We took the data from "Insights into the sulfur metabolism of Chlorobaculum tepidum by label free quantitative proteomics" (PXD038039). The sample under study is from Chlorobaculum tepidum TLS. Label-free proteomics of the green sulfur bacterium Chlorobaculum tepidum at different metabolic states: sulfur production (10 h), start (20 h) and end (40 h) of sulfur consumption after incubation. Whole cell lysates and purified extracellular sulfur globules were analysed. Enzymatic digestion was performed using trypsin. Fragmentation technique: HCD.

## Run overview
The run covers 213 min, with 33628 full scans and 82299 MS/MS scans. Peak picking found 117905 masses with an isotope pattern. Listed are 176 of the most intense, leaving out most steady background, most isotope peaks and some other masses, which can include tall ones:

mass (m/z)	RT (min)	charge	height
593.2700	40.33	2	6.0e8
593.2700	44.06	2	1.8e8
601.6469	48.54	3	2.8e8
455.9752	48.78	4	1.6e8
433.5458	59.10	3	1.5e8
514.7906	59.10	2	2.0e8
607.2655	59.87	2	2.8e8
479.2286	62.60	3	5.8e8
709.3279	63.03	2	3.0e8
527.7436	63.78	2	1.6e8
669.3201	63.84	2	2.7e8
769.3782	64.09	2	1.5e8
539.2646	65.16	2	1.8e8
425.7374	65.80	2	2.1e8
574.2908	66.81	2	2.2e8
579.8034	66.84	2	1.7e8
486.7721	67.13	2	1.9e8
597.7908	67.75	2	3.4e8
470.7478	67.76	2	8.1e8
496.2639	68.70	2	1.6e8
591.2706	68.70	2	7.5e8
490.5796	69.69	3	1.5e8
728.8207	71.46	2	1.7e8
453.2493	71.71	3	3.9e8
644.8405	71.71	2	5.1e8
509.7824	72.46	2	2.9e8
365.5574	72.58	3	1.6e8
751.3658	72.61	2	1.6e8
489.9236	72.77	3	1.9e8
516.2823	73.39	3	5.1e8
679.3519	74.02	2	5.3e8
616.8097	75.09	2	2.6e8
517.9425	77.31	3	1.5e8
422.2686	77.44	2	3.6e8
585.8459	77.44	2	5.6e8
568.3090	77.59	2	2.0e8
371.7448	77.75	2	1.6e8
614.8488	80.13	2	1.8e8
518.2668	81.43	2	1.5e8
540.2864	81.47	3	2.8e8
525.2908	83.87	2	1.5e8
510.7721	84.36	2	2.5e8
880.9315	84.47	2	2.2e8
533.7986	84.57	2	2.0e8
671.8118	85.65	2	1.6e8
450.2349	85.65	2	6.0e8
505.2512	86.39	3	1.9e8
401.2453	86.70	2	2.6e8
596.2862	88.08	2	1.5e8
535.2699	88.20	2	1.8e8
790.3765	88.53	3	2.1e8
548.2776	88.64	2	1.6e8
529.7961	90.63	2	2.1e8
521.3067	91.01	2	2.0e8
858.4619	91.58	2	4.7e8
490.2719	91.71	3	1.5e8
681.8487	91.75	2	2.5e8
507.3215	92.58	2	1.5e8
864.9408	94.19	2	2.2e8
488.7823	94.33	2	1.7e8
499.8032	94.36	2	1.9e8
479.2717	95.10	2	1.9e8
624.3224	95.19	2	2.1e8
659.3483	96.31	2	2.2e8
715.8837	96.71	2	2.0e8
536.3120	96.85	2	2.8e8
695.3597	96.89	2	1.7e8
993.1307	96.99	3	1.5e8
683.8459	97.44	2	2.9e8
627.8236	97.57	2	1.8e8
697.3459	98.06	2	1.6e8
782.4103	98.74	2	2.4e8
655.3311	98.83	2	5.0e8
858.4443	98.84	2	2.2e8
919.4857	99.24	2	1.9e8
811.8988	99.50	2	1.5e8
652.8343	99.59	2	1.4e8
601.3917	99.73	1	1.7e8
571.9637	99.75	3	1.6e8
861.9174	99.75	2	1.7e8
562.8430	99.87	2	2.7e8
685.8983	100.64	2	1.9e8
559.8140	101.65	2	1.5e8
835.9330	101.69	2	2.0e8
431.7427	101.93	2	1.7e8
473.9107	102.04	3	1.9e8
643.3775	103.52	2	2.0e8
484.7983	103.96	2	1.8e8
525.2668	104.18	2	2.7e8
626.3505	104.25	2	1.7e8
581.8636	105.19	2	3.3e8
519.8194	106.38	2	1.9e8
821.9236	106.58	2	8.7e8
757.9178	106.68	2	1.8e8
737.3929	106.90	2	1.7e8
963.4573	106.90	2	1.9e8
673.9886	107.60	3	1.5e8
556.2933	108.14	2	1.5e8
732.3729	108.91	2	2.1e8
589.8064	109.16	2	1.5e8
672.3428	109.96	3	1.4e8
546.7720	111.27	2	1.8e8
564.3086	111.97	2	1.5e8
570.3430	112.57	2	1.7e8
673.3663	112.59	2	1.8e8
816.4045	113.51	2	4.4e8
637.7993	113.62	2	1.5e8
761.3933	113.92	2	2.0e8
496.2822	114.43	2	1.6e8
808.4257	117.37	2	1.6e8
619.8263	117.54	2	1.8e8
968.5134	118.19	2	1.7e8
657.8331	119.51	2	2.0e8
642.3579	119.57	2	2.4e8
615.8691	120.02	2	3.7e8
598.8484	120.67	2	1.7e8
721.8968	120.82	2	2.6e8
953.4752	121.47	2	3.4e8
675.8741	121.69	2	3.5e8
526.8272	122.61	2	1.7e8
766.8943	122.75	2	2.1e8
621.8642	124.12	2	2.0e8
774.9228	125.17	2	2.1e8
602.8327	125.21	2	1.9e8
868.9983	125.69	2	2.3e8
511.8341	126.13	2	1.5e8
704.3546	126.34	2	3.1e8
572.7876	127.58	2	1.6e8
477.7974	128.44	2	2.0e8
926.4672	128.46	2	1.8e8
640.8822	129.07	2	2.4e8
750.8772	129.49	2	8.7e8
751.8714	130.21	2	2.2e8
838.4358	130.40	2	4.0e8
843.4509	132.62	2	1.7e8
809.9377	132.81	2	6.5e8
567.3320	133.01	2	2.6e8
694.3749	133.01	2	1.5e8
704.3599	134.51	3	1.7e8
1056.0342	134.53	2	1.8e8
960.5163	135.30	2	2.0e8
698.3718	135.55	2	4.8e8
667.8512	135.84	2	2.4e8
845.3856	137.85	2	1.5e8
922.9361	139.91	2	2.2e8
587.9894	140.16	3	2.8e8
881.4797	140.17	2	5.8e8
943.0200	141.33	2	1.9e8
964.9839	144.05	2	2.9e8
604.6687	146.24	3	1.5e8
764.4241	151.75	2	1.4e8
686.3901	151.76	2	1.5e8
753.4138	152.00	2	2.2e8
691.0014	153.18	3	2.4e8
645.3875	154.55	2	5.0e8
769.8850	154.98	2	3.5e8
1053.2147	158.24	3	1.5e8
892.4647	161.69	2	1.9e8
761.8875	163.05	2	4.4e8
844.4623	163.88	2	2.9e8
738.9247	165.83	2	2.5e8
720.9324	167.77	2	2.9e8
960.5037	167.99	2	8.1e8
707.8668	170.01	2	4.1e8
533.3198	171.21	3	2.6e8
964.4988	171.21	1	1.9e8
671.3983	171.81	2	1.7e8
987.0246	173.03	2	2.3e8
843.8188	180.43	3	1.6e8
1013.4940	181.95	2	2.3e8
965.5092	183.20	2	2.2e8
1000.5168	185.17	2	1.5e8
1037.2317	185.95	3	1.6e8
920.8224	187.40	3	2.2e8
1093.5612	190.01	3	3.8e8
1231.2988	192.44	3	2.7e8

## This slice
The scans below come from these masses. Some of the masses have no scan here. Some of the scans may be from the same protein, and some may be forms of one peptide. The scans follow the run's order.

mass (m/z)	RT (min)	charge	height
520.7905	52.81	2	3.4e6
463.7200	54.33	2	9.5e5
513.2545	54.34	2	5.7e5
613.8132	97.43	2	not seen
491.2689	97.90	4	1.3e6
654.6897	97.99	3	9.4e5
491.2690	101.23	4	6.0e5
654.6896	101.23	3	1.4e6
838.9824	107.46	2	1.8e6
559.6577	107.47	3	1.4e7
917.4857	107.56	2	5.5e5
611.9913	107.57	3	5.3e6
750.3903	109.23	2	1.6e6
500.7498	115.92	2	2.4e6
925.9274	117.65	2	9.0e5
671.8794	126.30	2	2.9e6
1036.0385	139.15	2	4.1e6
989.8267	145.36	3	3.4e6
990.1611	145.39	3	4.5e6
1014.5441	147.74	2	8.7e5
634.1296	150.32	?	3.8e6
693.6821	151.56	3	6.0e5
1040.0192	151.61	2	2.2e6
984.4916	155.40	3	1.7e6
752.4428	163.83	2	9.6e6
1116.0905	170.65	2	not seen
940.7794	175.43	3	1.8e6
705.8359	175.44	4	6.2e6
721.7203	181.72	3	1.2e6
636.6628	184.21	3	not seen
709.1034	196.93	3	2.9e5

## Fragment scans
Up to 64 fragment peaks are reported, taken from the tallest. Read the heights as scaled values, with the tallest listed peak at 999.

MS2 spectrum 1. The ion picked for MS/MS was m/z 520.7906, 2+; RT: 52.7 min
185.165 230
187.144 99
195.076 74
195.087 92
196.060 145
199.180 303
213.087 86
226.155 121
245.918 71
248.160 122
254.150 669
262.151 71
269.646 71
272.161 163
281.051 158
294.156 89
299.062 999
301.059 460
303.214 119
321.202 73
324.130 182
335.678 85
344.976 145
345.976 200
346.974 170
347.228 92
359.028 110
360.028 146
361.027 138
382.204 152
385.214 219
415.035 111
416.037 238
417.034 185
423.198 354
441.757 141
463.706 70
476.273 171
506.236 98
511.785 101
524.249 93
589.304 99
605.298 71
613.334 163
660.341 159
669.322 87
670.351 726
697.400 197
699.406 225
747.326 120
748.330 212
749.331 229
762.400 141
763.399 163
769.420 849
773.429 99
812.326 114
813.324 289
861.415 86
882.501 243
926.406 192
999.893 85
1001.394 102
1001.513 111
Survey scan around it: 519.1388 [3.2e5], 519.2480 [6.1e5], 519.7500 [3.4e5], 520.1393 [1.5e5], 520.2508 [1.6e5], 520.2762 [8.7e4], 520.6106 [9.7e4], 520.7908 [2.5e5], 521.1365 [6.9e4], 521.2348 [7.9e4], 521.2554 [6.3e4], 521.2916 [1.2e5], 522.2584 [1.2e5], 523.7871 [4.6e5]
Potential peptides: unknown

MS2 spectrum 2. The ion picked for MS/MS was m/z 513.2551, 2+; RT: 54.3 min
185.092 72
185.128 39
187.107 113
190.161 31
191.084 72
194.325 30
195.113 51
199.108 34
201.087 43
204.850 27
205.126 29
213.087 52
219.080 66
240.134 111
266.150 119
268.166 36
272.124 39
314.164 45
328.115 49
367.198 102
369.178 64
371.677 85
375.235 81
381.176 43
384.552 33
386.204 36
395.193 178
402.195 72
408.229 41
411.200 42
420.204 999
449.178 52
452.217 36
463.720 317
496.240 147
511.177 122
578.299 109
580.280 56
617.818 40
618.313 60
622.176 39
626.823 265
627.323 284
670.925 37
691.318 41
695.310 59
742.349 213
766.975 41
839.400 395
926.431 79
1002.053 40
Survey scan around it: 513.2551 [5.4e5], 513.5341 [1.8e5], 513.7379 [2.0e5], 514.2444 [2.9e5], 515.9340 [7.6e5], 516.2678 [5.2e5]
Potential peptides:
* VSPDDHSLR, probability 99%
Ion assignments: 375.235 y3, 627.323 y5, 314.164 y5^2+, 742.349 y6, 371.677 y6^2+, 839.400 y7, 420.204 y7^2+, 926.431 y8, 463.720 y8^2+, 187.107 b2, 411.200 y7-18^2+, 266.150 b3-18, 381.176 b4-18, 185.092 int. SP, 213.087 int. PD, 328.115 int. PDD

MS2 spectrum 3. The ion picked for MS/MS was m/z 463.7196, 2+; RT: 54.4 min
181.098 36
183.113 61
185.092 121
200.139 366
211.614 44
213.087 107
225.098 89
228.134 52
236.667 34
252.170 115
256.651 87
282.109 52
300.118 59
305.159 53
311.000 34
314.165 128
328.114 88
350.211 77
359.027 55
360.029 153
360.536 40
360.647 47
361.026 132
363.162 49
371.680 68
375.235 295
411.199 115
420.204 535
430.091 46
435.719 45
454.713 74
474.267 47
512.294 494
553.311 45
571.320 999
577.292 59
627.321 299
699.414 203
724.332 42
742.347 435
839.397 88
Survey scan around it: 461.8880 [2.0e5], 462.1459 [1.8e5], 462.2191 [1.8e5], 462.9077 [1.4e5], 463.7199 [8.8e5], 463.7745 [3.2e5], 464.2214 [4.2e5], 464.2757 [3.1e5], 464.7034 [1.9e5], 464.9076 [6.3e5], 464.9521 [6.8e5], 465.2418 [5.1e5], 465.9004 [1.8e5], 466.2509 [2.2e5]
Against scan 2, this peptide measures about 99.07 Da lighter. The two peak together, so the shorter may have broken off the longer in the ion source. Shared peaks include that scan's y3, y5, y5^2+, y6, y6^2+, y7 and y7^2+.
Potential peptides:
* SPDDHSLR, probability 99%
Ion assignments: 375.235 y3, 512.294 y4, 256.651 y4^2+, 627.321 y5, 314.165 y5^2+, 742.347 y6, 371.680 y6^2+, 839.397 y7, 420.204 y7^2+, 185.092 b2, 300.118 b3, 305.159 y5-18^2+, 724.332 y6-18, 363.162 y6-17^2+, 411.199 y7-18^2+, 282.109 b3-18, 454.713 precursor-18^2+, 213.087 int. PD, 225.098 int. HS, 328.114 int. PDD

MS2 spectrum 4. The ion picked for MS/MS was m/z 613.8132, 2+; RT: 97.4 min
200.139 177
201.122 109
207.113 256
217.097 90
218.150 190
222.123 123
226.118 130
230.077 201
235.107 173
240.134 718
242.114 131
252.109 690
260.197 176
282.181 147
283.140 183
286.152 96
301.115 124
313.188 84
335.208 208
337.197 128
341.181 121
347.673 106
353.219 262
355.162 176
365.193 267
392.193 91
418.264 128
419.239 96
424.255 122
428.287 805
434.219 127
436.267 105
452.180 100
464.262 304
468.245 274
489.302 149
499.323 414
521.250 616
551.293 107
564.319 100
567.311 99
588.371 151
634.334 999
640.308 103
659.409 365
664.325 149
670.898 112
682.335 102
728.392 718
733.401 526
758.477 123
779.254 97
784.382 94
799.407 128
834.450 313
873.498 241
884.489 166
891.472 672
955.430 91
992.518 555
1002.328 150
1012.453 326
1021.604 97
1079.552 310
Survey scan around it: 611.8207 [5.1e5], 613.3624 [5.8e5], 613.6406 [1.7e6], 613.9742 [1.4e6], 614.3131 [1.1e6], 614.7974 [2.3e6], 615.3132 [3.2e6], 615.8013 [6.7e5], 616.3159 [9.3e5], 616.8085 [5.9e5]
Potential peptides:
* FSTGTVLSMQR, probability 99%
Ion assignments: 434.219 y3, 521.250 y4, 634.334 y5, 733.401 y6, 834.450 y7, 891.472 y8, 992.518 y9, 1079.552 y10, 235.107 b2, 286.152 y2-17, 217.097 b2-18, 207.113 a2
Likely interfering peptide: GGHIVSMTGDGVNDAPALK (3+, m/z 613.64): 252.109 b3, 260.197 y2, 365.193 b4, 428.287 y4, 464.262 b5, 499.323 y5, 551.293 b6, 682.335 b7, 728.392 y7, 884.489 y9, 955.430 b10, 1012.453 b11

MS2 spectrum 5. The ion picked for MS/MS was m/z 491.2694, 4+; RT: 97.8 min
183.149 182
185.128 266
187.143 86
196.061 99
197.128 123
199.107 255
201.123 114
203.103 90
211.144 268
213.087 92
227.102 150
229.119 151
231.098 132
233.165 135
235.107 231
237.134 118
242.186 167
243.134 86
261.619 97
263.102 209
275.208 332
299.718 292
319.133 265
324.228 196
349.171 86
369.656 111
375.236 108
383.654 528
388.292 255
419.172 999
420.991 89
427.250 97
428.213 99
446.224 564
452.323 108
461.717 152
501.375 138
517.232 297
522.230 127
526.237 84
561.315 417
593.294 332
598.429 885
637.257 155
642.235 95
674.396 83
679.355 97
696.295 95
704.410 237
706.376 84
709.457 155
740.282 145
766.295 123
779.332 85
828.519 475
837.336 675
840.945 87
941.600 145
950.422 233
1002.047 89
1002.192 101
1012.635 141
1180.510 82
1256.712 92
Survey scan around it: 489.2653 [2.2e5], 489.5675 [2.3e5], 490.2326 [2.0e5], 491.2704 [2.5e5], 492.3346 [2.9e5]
Potential peptides:
* ALPESAHDEAITEPLLKK, probability 99%
Ion assignments: 275.208 y2, 388.292 y3, 501.375 y4, 598.429 y5, 299.718 y5^2+, 828.519 y7, 941.600 y8, 1012.635 y9, 1256.712 y11, 840.945 y15^2+, 185.128 b2, 950.422 b9, 709.457 y6-18, 324.228 int. PLL, 452.323 int. PLLK, 522.230 int. PESAH, 637.257 int. PESAHD

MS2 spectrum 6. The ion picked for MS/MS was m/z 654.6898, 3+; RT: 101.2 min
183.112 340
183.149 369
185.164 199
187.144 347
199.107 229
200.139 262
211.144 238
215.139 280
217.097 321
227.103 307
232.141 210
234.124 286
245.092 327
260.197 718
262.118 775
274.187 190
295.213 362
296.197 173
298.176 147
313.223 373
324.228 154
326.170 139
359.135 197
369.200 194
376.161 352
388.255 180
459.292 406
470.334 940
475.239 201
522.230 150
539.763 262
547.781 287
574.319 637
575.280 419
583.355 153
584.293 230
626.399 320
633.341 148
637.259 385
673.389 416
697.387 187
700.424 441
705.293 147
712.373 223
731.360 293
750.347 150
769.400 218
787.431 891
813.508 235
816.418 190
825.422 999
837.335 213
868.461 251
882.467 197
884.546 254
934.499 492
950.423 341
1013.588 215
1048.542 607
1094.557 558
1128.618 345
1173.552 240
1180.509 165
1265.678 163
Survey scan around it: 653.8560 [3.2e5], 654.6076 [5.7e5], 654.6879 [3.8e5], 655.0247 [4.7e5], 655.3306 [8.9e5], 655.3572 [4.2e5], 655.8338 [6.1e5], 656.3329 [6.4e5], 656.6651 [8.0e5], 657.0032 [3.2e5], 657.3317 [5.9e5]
Potential peptides:
* KALPESAHDEAITEPLLK, probability 99%
Ion assignments: 260.197 y2, 187.144 y3^2+, 470.334 y4, 700.424 y6, 813.508 y7, 884.546 y8, 1013.588 y9, 1128.618 y10, 1265.678 y11, 633.341 y11^2+, 712.373 y13^2+, 825.422 y15^2+, 200.139 b2, 313.223 b3, 697.387 b7, 475.239 b9^2+, 539.763 b10^2+, 575.280 b11^2+, 816.418 y15-18^2+, 183.112 b2-17, 295.213 b3-18, 296.197 b3-17, 324.228 int. PLL, 522.230 int. PESAH, 637.259 int. PESAHD
Likely interfering peptide: FNNFNVDAQLK (2+, m/z 655.33): 262.118 b2, 376.161 b3, 388.255 y3, 459.292 y4, 574.319 y5, 673.389 y6, 787.431 y7, 934.499 y8, 1048.542 y9

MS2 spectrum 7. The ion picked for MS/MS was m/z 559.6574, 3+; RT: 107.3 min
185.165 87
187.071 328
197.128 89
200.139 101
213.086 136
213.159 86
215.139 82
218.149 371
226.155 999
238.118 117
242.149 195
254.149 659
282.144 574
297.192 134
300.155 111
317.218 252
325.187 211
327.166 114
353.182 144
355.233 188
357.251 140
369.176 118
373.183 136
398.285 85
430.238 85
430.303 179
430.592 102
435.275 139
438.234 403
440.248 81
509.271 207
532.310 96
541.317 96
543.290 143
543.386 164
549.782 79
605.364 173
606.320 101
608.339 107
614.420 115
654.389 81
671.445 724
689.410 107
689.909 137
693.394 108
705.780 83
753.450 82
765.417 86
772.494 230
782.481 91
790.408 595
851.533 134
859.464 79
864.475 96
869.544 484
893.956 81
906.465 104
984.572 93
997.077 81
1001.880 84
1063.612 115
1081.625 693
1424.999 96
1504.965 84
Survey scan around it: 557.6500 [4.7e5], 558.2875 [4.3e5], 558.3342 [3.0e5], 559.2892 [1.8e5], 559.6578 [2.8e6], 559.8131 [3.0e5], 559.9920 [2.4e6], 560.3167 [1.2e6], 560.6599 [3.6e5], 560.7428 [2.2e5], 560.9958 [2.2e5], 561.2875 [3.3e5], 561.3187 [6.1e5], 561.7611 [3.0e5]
Potential peptides:
* EGIAPKPDPTGALLVAK, probability 99%
Ion assignments: 218.149 y2, 317.218 y3, 430.303 y4, 543.386 y5, 614.420 y6, 671.445 y7, 772.494 y8, 869.544 y9, 435.275 y9^2+, 984.572 y10, 1081.625 y11, 541.317 y11^2+, 605.364 y12^2+, 689.410 y14^2+, 187.071 b2, 300.155 b3, 693.394 b7, 200.139 y2-18, 851.533 y9-18, 1063.612 y11-18, 532.310 y11-18^2+, 282.144 b3-18, 353.182 b4-18, 790.408 b8-18, 185.165 int. LV-28, 213.086 int. PD, 213.159 int. LV, 226.155 int. PK, 242.149 int. GIA, 297.192 int. APK, 327.166 int. PTGA, 355.233 int. GALL, 438.234 int. PKPD, 440.248 int. PTGAL, 689.909 y14^2+ isotope

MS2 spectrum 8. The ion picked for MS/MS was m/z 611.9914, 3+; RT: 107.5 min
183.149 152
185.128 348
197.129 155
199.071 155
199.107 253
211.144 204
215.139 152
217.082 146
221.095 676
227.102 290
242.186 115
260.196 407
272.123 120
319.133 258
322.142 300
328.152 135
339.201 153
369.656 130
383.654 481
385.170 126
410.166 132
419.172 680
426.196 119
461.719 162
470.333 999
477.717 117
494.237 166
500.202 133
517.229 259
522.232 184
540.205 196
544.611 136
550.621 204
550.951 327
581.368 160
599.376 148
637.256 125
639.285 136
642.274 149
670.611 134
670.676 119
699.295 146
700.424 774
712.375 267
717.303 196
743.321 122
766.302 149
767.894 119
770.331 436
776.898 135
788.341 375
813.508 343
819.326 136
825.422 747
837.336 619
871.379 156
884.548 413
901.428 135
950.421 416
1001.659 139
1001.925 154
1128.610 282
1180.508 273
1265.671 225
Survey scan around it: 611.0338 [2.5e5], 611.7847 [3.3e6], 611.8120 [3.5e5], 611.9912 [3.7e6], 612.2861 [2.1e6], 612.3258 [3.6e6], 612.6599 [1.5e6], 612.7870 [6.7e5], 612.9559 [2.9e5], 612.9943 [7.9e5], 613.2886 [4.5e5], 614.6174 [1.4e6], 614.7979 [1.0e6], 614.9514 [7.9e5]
Against scan 6, this peptide measures about 128.10 Da lighter. Shared peaks include that scan's y4, y6, y7, y8, y10, y11, y13^2+ and y15^2+. Shifted by that mass: that scan's b3 to 185.128 (b2 here).
Potential peptides:
* ALPESAHDEAITEPLLK, probability 99%
Ion assignments: 260.196 y2, 470.333 y4, 599.376 y5, 700.424 y6, 813.508 y7, 884.548 y8, 1128.610 y10, 1265.671 y11, 712.375 y13^2+, 776.898 y14^2+, 825.422 y15^2+, 550.621 y15^3+, 185.128 b2, 950.421 b9, 242.186 y2-18, 581.368 y5-18, 767.894 y14-18^2+, 328.152 int. TEP, 385.170 int. PESA, 522.232 int. PESAH, 637.256 int. PESAHD, 550.951 y15^3+ isotope
Likely interfering peptide: GASETAEAAITAM (2+, m/z 611.78): 221.095 y2, 322.142 y3, 717.303 b8, 788.341 b9, 901.428 b10

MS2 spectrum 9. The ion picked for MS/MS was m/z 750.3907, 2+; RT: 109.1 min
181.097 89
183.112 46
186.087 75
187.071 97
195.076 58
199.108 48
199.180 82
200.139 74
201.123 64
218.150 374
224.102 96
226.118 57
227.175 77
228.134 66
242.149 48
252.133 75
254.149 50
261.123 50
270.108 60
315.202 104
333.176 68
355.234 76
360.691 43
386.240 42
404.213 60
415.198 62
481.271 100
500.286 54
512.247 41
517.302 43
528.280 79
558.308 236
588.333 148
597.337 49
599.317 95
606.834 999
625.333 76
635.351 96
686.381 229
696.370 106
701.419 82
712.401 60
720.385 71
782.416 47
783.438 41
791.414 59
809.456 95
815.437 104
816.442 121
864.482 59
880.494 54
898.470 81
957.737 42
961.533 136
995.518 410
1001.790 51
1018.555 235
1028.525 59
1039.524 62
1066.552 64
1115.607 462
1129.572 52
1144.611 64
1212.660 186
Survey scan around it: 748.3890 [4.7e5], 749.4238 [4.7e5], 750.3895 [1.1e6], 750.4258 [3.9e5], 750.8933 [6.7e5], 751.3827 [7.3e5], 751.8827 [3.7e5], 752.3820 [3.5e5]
Potential peptides:
* EGTPPGPYIALADAK, probability 99%
Ion assignments: 218.150 y2, 333.176 y3, 404.213 y4, 517.302 y5, 588.333 y6, 701.419 y7, 864.482 y8, 961.533 y9, 481.271 y9^2+, 1018.555 y10, 1115.607 y11, 558.308 y11^2+, 1212.660 y12, 606.834 y12^2+, 187.071 b2, 200.139 y2-18, 201.123 y2-17, 270.108 b3-18, 181.097 int. TP-18, 199.108 int. TP, 252.133 int. PPG, 261.123 int. PY, 415.198 int. PGPY, 512.247 int. PPGPY, 528.280 int. PGPYI, 599.317 int. PGPYIA, 625.333 int. PPGPYI
Likely interfering peptide: LLQVQTPQGFAPAK (2+, m/z 749.42): 227.175 b2, 315.202 y3, 355.234 b3, 386.240 y4, 815.437 y8

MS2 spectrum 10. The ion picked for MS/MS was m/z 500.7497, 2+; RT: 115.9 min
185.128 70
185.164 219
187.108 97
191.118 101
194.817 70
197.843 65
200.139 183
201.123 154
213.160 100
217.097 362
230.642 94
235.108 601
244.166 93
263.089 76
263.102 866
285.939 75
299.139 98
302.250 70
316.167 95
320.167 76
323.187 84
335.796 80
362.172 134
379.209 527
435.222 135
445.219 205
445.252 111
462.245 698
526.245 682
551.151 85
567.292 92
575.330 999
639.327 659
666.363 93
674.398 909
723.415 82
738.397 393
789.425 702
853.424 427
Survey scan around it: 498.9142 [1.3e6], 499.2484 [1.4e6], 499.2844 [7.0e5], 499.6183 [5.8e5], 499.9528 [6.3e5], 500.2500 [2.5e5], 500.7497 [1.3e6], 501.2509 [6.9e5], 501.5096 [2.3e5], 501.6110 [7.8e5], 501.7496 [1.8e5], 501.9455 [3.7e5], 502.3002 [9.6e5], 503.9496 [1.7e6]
Potential peptides:
* FDVIM[+15.9949]GFR, probability 99%
Ion assignments: 379.209 y3, 526.245 y4, 639.327 y5, 320.167 y5^2+, 738.397 y6, 853.424 y7, 263.102 b2, 362.172 b3, 462.245 y4-64, 575.330 y5-64, 674.398 y6-64, 789.425 y7-64, 235.108 a2, 185.164 int. VI-28, 213.160 int. VI

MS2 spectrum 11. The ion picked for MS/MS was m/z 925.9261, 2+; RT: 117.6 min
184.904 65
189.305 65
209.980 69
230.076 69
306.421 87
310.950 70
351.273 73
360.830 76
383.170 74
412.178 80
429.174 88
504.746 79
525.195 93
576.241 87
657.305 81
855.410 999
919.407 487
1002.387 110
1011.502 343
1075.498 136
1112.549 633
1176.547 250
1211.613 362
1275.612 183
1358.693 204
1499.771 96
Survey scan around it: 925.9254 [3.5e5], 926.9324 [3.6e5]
Potential peptides:
* GADGGAFVTGVPWQGM[+15.9949]ER, probability 90%
Ion assignments: 919.407 y7, 1075.498 y9, 1176.547 y10, 1275.612 y11, 429.174 b6, 576.241 b7, 855.410 y7-64, 1011.502 y9-64, 1112.549 y10-64, 1211.613 y11-64, 1358.693 y12-64, 657.305 b8-18, 230.076 int. DGG

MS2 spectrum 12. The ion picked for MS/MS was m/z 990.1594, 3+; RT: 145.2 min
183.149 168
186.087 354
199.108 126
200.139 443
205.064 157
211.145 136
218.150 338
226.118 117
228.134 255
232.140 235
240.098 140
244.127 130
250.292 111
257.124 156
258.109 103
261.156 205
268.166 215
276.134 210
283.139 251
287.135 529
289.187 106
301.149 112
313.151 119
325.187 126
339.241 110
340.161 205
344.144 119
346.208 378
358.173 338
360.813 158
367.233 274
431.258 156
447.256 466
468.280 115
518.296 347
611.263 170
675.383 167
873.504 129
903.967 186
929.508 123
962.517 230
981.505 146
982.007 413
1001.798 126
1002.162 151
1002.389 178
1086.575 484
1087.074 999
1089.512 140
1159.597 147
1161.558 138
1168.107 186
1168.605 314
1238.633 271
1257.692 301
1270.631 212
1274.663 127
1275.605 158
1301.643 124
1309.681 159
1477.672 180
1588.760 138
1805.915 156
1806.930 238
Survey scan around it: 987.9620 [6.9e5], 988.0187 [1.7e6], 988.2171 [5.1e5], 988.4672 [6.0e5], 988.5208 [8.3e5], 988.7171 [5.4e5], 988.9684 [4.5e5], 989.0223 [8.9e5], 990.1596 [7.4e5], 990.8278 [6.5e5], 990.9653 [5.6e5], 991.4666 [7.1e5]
Potential peptides:
* TANAAGM[+15.9949]YPLGVTWGYRPGDELLATGAAK at M+1, probability 35%
* anything else, probability 65%
Ion assignments: 218.150 y2, 289.187 y3, 346.208 y4, 447.256 y5, 518.296 y6, 873.504 y9, 1805.915 y17, 981.505 y19^2+, 1086.575 y21^2+, 1168.107 y22^2+, 287.135 b3, 358.173 b4, 200.139 y2-18, 1159.597 y22-17^2+, 340.161 b4-18, 257.124 int. ANA, 268.166 int. PLG, 301.149 int. ATGA, 367.233 int. PLGV, 468.280 int. PLGVT, 982.007 y19^2+ isotope, 1087.074 y21^2+ isotope, 1168.605 y22^2+ isotope, 1806.930 y17 isotope

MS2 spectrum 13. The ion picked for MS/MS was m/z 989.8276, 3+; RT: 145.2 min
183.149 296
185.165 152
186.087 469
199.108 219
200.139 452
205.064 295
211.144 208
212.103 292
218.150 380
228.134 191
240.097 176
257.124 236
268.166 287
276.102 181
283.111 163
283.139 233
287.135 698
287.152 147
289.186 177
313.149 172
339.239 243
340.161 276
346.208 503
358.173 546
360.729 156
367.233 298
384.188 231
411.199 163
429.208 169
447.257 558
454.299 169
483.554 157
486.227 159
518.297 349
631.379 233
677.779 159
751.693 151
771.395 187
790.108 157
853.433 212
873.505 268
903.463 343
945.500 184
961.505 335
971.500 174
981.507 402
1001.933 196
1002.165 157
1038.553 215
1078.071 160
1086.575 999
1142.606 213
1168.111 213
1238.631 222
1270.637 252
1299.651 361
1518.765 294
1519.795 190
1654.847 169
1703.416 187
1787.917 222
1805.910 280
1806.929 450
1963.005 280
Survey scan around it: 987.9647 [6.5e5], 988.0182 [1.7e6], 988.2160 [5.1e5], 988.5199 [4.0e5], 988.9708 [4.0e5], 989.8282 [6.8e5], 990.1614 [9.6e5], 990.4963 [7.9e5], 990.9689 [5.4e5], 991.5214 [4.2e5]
Potential peptides:
* TANAAGM[+15.9949]YPLGVTWGYRPGDELLATGAAK, probability 99%
Ion assignments: 218.150 y2, 289.186 y3, 346.208 y4, 447.257 y5, 518.297 y6, 631.379 y7, 873.505 y9, 1142.606 y12, 1805.910 y17, 903.463 y17^2+, 981.507 y19^2+, 1086.575 y21^2+, 1168.111 y22^2+, 287.135 b3, 358.173 b4, 429.208 b5, 486.227 b6, 200.139 y2-18, 971.500 y10-17, 1787.917 y17-18, 1078.071 y21-17^2+, 340.161 b4-18, 411.199 b5-18, 183.149 int. PL-28, 186.087 int. AN, 205.064 int. GM[+15.9949], 211.144 int. PL, 257.124 int. ANA, 268.166 int. PLG, 276.102 int. AGM[+15.9949], 367.233 int. PLGV

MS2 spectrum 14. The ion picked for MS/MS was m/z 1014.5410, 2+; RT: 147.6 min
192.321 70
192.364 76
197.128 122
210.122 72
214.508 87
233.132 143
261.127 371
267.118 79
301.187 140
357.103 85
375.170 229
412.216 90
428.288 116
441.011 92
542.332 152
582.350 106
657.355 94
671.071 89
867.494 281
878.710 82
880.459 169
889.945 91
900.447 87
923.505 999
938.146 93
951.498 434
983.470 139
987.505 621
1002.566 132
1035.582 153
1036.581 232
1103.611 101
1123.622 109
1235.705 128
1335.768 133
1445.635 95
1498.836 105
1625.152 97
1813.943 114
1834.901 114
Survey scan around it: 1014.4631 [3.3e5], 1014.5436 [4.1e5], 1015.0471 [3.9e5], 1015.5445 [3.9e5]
Potential peptides:
* M[+15.9949]LNVGYVLSPAPIDNPALK, probability 90%
Ion assignments: 428.288 y4, 542.332 y5, 657.355 y6, 867.494 y8, 1035.582 y10, 1235.705 y12, 261.127 b2, 375.170 b3, 197.128 b2-64, 233.132 a2

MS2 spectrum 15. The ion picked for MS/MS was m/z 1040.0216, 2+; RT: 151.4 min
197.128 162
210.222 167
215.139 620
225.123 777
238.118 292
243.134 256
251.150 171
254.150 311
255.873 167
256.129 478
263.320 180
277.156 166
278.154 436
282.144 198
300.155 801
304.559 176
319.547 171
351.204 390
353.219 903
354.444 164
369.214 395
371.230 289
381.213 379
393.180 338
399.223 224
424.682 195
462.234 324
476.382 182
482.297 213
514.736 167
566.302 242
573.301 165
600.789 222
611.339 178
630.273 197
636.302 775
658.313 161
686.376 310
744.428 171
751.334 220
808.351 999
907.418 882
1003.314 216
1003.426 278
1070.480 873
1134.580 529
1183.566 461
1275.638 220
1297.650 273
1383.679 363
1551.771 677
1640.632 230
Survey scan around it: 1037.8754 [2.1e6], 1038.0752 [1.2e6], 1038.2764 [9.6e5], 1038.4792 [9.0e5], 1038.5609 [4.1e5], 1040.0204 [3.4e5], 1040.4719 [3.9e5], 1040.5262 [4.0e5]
Potential peptides:
* ELGVEPASILYVGDSGVDMK, probability 99%
Ion assignments: 278.154 y2, 393.180 y3, 636.302 y6, 751.334 y7, 808.351 y8, 907.418 y9, 1070.480 y10, 1183.566 y11, 1383.679 y13, 1551.771 y15, 243.134 b2, 300.155 b3, 399.223 b4, 225.123 b2-18, 282.144 b3-18, 381.213 b4-18, 215.139 a2, 371.230 a4, 238.118 int. PAS-18, 256.129 int. PAS, 277.156 int. LY, 369.214 int. PASI, 482.297 int. PASIL

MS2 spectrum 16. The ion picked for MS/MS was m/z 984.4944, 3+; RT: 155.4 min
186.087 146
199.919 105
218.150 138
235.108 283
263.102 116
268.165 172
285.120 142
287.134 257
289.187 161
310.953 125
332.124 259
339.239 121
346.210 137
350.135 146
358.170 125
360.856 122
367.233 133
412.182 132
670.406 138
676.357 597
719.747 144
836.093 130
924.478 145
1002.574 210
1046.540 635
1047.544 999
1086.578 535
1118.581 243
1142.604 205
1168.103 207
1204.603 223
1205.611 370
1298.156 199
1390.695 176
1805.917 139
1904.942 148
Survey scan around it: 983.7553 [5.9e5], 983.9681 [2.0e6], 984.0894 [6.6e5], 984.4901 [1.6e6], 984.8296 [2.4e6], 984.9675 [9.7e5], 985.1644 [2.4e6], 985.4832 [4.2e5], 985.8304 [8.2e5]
Relative to scan 13, this peptide measures about 16.00 Da lighter. The peaks in common include that scan's b4, y2, y3, y4, y12, y17, y21^2+ and y22^2+.
Potential peptides:
* TANAAGMYPLGVTWGYRPGDELLATGAAK, probability 90%
Ion assignments: 218.150 y2, 289.187 y3, 346.210 y4, 1142.604 y12, 1805.917 y17, 1086.578 y21^2+, 1168.103 y22^2+, 287.134 b3, 358.170 b4, 412.182 b5-17, 268.165 int. PLG, 367.233 int. PLGV
Likely interfering peptide: DFSLDGQSAPSSVPWFAR (2+, m/z 983.97): 263.102 b2, 350.135 b3, 676.357 y5, 1046.540 y9, 1204.603 y11

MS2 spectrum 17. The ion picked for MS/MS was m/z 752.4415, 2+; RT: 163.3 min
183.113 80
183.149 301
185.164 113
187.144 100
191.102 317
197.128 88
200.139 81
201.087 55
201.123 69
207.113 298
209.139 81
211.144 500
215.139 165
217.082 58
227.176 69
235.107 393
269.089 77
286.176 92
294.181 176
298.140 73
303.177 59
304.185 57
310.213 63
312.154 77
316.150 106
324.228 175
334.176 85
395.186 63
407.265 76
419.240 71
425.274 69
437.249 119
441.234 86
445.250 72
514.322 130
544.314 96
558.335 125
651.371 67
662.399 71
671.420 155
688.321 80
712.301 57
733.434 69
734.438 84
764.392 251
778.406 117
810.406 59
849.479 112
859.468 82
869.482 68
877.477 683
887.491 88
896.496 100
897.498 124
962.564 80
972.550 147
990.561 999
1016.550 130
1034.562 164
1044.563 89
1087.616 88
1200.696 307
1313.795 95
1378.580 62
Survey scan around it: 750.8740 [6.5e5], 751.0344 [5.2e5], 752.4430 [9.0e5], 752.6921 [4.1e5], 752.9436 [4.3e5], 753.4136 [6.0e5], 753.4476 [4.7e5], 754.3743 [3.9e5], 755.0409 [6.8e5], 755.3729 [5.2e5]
Potential peptides:
* LVSHPTEIIPLLTA, probability 99%
Ion assignments: 191.102 y2, 304.185 y3, 514.322 y5, 437.249 b4, 764.392 b7, 877.477 b8, 990.561 b9, 1087.616 b10, 544.314 b10^2+, 1200.696 b11, 286.176 y3-18, 419.240 b4-18, 859.468 b8-18, 972.550 b9-18, 185.164 a2, 849.479 a8, 962.564 a9, 324.228 int. IIP, 425.274 int. PLLT, 441.234 int. PTEI, 651.371 int. PTEIIP

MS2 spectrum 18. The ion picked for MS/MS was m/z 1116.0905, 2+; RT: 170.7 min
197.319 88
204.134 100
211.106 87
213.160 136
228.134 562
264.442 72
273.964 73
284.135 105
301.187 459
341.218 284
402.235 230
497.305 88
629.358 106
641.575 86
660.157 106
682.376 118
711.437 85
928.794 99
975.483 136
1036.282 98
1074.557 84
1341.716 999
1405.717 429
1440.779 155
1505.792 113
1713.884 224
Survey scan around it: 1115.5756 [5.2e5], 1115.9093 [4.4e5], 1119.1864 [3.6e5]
Potential peptides:
* LNLISGEVPVAVYELAGSM[+15.9949]PR, probability 60%
* anything else, probability 40%
Ion assignments: 1405.717 y13, 228.134 b2, 341.218 b3, 975.483 y9-64, 1074.557 y10-64, 1341.716 y13-64, 1440.779 y14-64, 1713.884 y17-64, 211.106 b2-17

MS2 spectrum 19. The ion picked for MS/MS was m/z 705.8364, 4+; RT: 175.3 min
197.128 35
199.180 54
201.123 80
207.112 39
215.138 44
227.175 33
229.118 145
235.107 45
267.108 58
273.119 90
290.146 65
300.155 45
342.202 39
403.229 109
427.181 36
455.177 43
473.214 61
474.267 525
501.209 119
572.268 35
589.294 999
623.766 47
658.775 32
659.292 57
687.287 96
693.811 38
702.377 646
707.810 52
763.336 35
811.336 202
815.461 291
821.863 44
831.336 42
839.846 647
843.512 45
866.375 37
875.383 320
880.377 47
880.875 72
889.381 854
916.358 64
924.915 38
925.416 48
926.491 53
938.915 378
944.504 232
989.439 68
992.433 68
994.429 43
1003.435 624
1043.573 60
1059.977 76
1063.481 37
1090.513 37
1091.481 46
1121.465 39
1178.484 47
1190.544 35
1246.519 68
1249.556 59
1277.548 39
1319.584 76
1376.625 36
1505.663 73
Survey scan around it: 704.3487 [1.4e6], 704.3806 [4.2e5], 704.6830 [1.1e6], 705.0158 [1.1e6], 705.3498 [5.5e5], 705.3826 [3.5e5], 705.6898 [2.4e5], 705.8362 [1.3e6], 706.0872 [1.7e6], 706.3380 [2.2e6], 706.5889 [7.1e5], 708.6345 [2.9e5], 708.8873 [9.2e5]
Potential peptides:
* YAEHWNDSSRPYDGVVELLDAIDR, probability 99%
Ion assignments: 290.146 y2, 403.229 y3, 474.267 y4, 589.294 y5, 702.377 y6, 815.461 y7, 944.504 y8, 1043.573 y9, 235.107 b2, 501.209 b4, 687.287 b5, 916.358 b7, 1246.519 b10, 623.766 b10^2+, 811.336 b13^2+, 839.846 b14^2+, 889.381 b15^2+, 938.915 b16^2+, 1003.435 b17^2+, 1059.977 b18^2+, 273.119 y2-17, 572.268 y5-17, 926.491 y8-18, 831.336 b14-17^2+, 880.377 b15-18^2+, 880.875 b15-17^2+, 994.429 b17-18^2+, 207.112 a2, 473.214 a4, 659.292 a5, 199.180 int. LL-28, 201.123 int. VE-28, 227.175 int. LL, 229.118 int. VE, 267.108 int. EH, 300.155 int. LDA, 342.202 int. VEL

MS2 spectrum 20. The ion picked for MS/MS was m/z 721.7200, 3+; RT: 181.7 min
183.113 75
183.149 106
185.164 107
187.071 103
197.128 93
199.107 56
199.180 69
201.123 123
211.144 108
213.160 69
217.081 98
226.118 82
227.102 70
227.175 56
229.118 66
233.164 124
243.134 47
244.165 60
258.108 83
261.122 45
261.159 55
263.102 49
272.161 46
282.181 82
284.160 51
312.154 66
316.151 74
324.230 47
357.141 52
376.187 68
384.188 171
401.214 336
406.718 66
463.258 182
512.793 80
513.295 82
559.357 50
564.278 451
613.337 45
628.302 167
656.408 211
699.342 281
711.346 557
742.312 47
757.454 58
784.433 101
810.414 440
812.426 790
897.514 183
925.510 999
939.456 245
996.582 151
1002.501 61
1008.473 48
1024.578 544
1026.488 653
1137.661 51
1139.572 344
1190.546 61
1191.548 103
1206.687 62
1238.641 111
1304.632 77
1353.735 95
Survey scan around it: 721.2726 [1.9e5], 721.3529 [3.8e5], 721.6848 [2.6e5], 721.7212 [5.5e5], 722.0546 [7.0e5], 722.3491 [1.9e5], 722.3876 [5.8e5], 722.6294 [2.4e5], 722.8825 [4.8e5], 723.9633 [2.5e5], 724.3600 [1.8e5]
Potential peptides:
* VRAEGDALLVLSEVFYPER, probability 99%
Ion assignments: 401.214 y3, 564.278 y4, 711.346 y5, 810.414 y6, 939.456 y7, 1026.488 y8, 1139.572 y9, 1238.641 y10, 628.302 b6, 699.342 b7, 812.426 b8, 406.718 b8^2+, 925.510 b9, 463.258 b9^2+, 1024.578 b10, 512.793 b10^2+, 1137.661 b11, 1353.735 b13, 384.188 y3-17, 1008.473 y8-18, 1206.687 b12-18, 784.433 a8, 897.514 a9, 996.582 a10, 183.113 int. LS-18, 185.164 int. LV-28, 187.071 int. EG, 199.107 int. PE-28, 199.180 int. LL-28, 201.123 int. LS, 213.160 int. LV, 217.081 int. SE, 227.102 int. PE, 227.175 int. LL, 229.118 int. EV, 258.108 int. AEG, 261.122 int. YP, 316.151 int. SEV, 376.187 int. EVF, 513.295 b10^2+ isotope

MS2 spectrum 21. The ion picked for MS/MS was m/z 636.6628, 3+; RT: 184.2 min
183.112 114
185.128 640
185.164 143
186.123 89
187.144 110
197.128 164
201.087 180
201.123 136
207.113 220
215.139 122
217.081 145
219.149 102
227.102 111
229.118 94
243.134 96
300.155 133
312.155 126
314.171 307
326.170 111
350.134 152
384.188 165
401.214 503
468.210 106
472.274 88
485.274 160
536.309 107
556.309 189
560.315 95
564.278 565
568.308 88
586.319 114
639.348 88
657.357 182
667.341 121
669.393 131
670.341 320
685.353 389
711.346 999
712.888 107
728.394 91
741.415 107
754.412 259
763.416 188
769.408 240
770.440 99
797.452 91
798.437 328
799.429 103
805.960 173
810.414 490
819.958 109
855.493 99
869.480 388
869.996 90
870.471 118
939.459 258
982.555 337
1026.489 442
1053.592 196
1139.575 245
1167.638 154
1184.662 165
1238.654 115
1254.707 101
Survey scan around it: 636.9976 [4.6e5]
Against scan 20, the neutral mass is about 255.17 Da lighter. Recurring here: that scan's y3, y4, y5, y6, y7, y8 and y9. Moved by the same mass: scan 20's b9 to 670.341 (b7 here), b10 to 769.408 (b8 here).
Potential peptides:
* AEGDALLVLSEVFYPER, probability 99%
Ion assignments: 401.214 y3, 564.278 y4, 711.346 y5, 810.414 y6, 939.459 y7, 1026.489 y8, 1139.575 y9, 201.087 b2, 670.341 b7, 769.408 b8, 384.188 y3-17, 741.415 a8, 300.155 int. DAL

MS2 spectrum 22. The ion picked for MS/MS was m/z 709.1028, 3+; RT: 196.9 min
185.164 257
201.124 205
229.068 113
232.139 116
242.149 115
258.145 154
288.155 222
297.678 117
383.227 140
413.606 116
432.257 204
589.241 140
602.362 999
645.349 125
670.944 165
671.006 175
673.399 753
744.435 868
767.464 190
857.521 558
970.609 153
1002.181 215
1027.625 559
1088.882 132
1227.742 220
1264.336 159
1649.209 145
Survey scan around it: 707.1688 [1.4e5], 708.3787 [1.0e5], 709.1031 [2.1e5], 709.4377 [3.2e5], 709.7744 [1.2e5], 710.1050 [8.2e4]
Potential peptides:
* TVSLVATLLSIGLIAAGIVTGR, probability 99%
Ion assignments: 232.139 y2, 432.257 y4, 602.362 y6, 673.399 y7, 744.435 y8, 857.521 y9, 970.609 y10, 1027.625 y11, 1227.742 y13, 201.124 b2, 288.155 b3, 383.227 b4-18, 767.464 b8-18, 242.149 int. AGI, 258.145 int. SIG

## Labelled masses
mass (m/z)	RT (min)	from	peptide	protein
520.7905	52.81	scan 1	unlabelled	-
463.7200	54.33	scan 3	SPDDHSLR	YfhO family protein (Q8KAF7)
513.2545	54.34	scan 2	VSPDDHSLR	YfhO family protein (Q8KAF7)
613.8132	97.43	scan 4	FSTGTVLSMQR	YfhO family protein (Q8KAF7)
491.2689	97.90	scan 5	ALPESAHDEAITEPLLKK	gph
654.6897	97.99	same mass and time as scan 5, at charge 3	ALPESAHDEAITEPLLKK	gph
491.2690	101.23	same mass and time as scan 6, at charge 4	KALPESAHDEAITEPLLK	gph
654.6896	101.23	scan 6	KALPESAHDEAITEPLLK	gph
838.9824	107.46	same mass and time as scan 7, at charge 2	EGIAPKPDPTGALLVAK	gph
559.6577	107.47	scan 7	EGIAPKPDPTGALLVAK	gph
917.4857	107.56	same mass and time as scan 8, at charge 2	ALPESAHDEAITEPLLK	gph
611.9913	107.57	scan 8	ALPESAHDEAITEPLLK	gph
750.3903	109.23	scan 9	EGTPPGPYIALADAK	mscL
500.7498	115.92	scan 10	FDVIM[+15.9949]GFR	gph
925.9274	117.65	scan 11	GADGGAFVTGVPWQGM[+15.9949]ER	YfhO family protein (Q8KAF7)
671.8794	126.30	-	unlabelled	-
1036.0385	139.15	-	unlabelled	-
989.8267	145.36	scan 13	TANAAGM[+15.9949]YPLGVTWGYRPGDELLATGAAK	gph
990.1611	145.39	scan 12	TANAAGM[+15.9949]YPLGVTWGYRPGDELLATGAAK at M+1 (only a guess)	gph, if the peptide is right
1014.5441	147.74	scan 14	M[+15.9949]LNVGYVLSPAPIDNPALK	YfhO family protein (Q8KAF7)
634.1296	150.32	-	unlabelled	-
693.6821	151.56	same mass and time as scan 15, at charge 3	ELGVEPASILYVGDSGVDMK	gph
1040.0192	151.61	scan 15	ELGVEPASILYVGDSGVDMK	gph
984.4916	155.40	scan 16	TANAAGMYPLGVTWGYRPGDELLATGAAK	gph
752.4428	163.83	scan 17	LVSHPTEIIPLLTA	gph
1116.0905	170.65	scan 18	LNLISGEVPVAVYELAGSM[+15.9949]PR (uncertain)	YfhO family protein (Q8KAF7), if the peptide is right
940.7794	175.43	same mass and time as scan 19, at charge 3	YAEHWNDSSRPYDGVVELLDAIDR	gph
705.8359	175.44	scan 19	YAEHWNDSSRPYDGVVELLDAIDR	gph
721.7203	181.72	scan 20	VRAEGDALLVLSEVFYPER	YfhO family protein (Q8KAF7)
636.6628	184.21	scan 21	AEGDALLVLSEVFYPER	YfhO family protein (Q8KAF7)
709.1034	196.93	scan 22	TVSLVATLLSIGLIAAGIVTGR	YfhO family protein (Q8KAF7)

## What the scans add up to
- Scans 2, 3, 4, 11, 14, 20, 21 and 22: 8 peptides of YfhO family protein (CT2205, Q8KAF7). These scans cover residues 501-509, 590-608, 660-688, 697-715 and 760-781 of its 793 residues. Scan 18 may belong here too.
- Scans 5, 6, 7, 8, 10, 13, 15, 16, 17 and 19: 9 peptides of phosphoglycolate phosphatase (gph, Q8KE05). These scans cover residues 63-81, 86-109 and 138-225 of its 225 residues. Scan 12 may belong here too.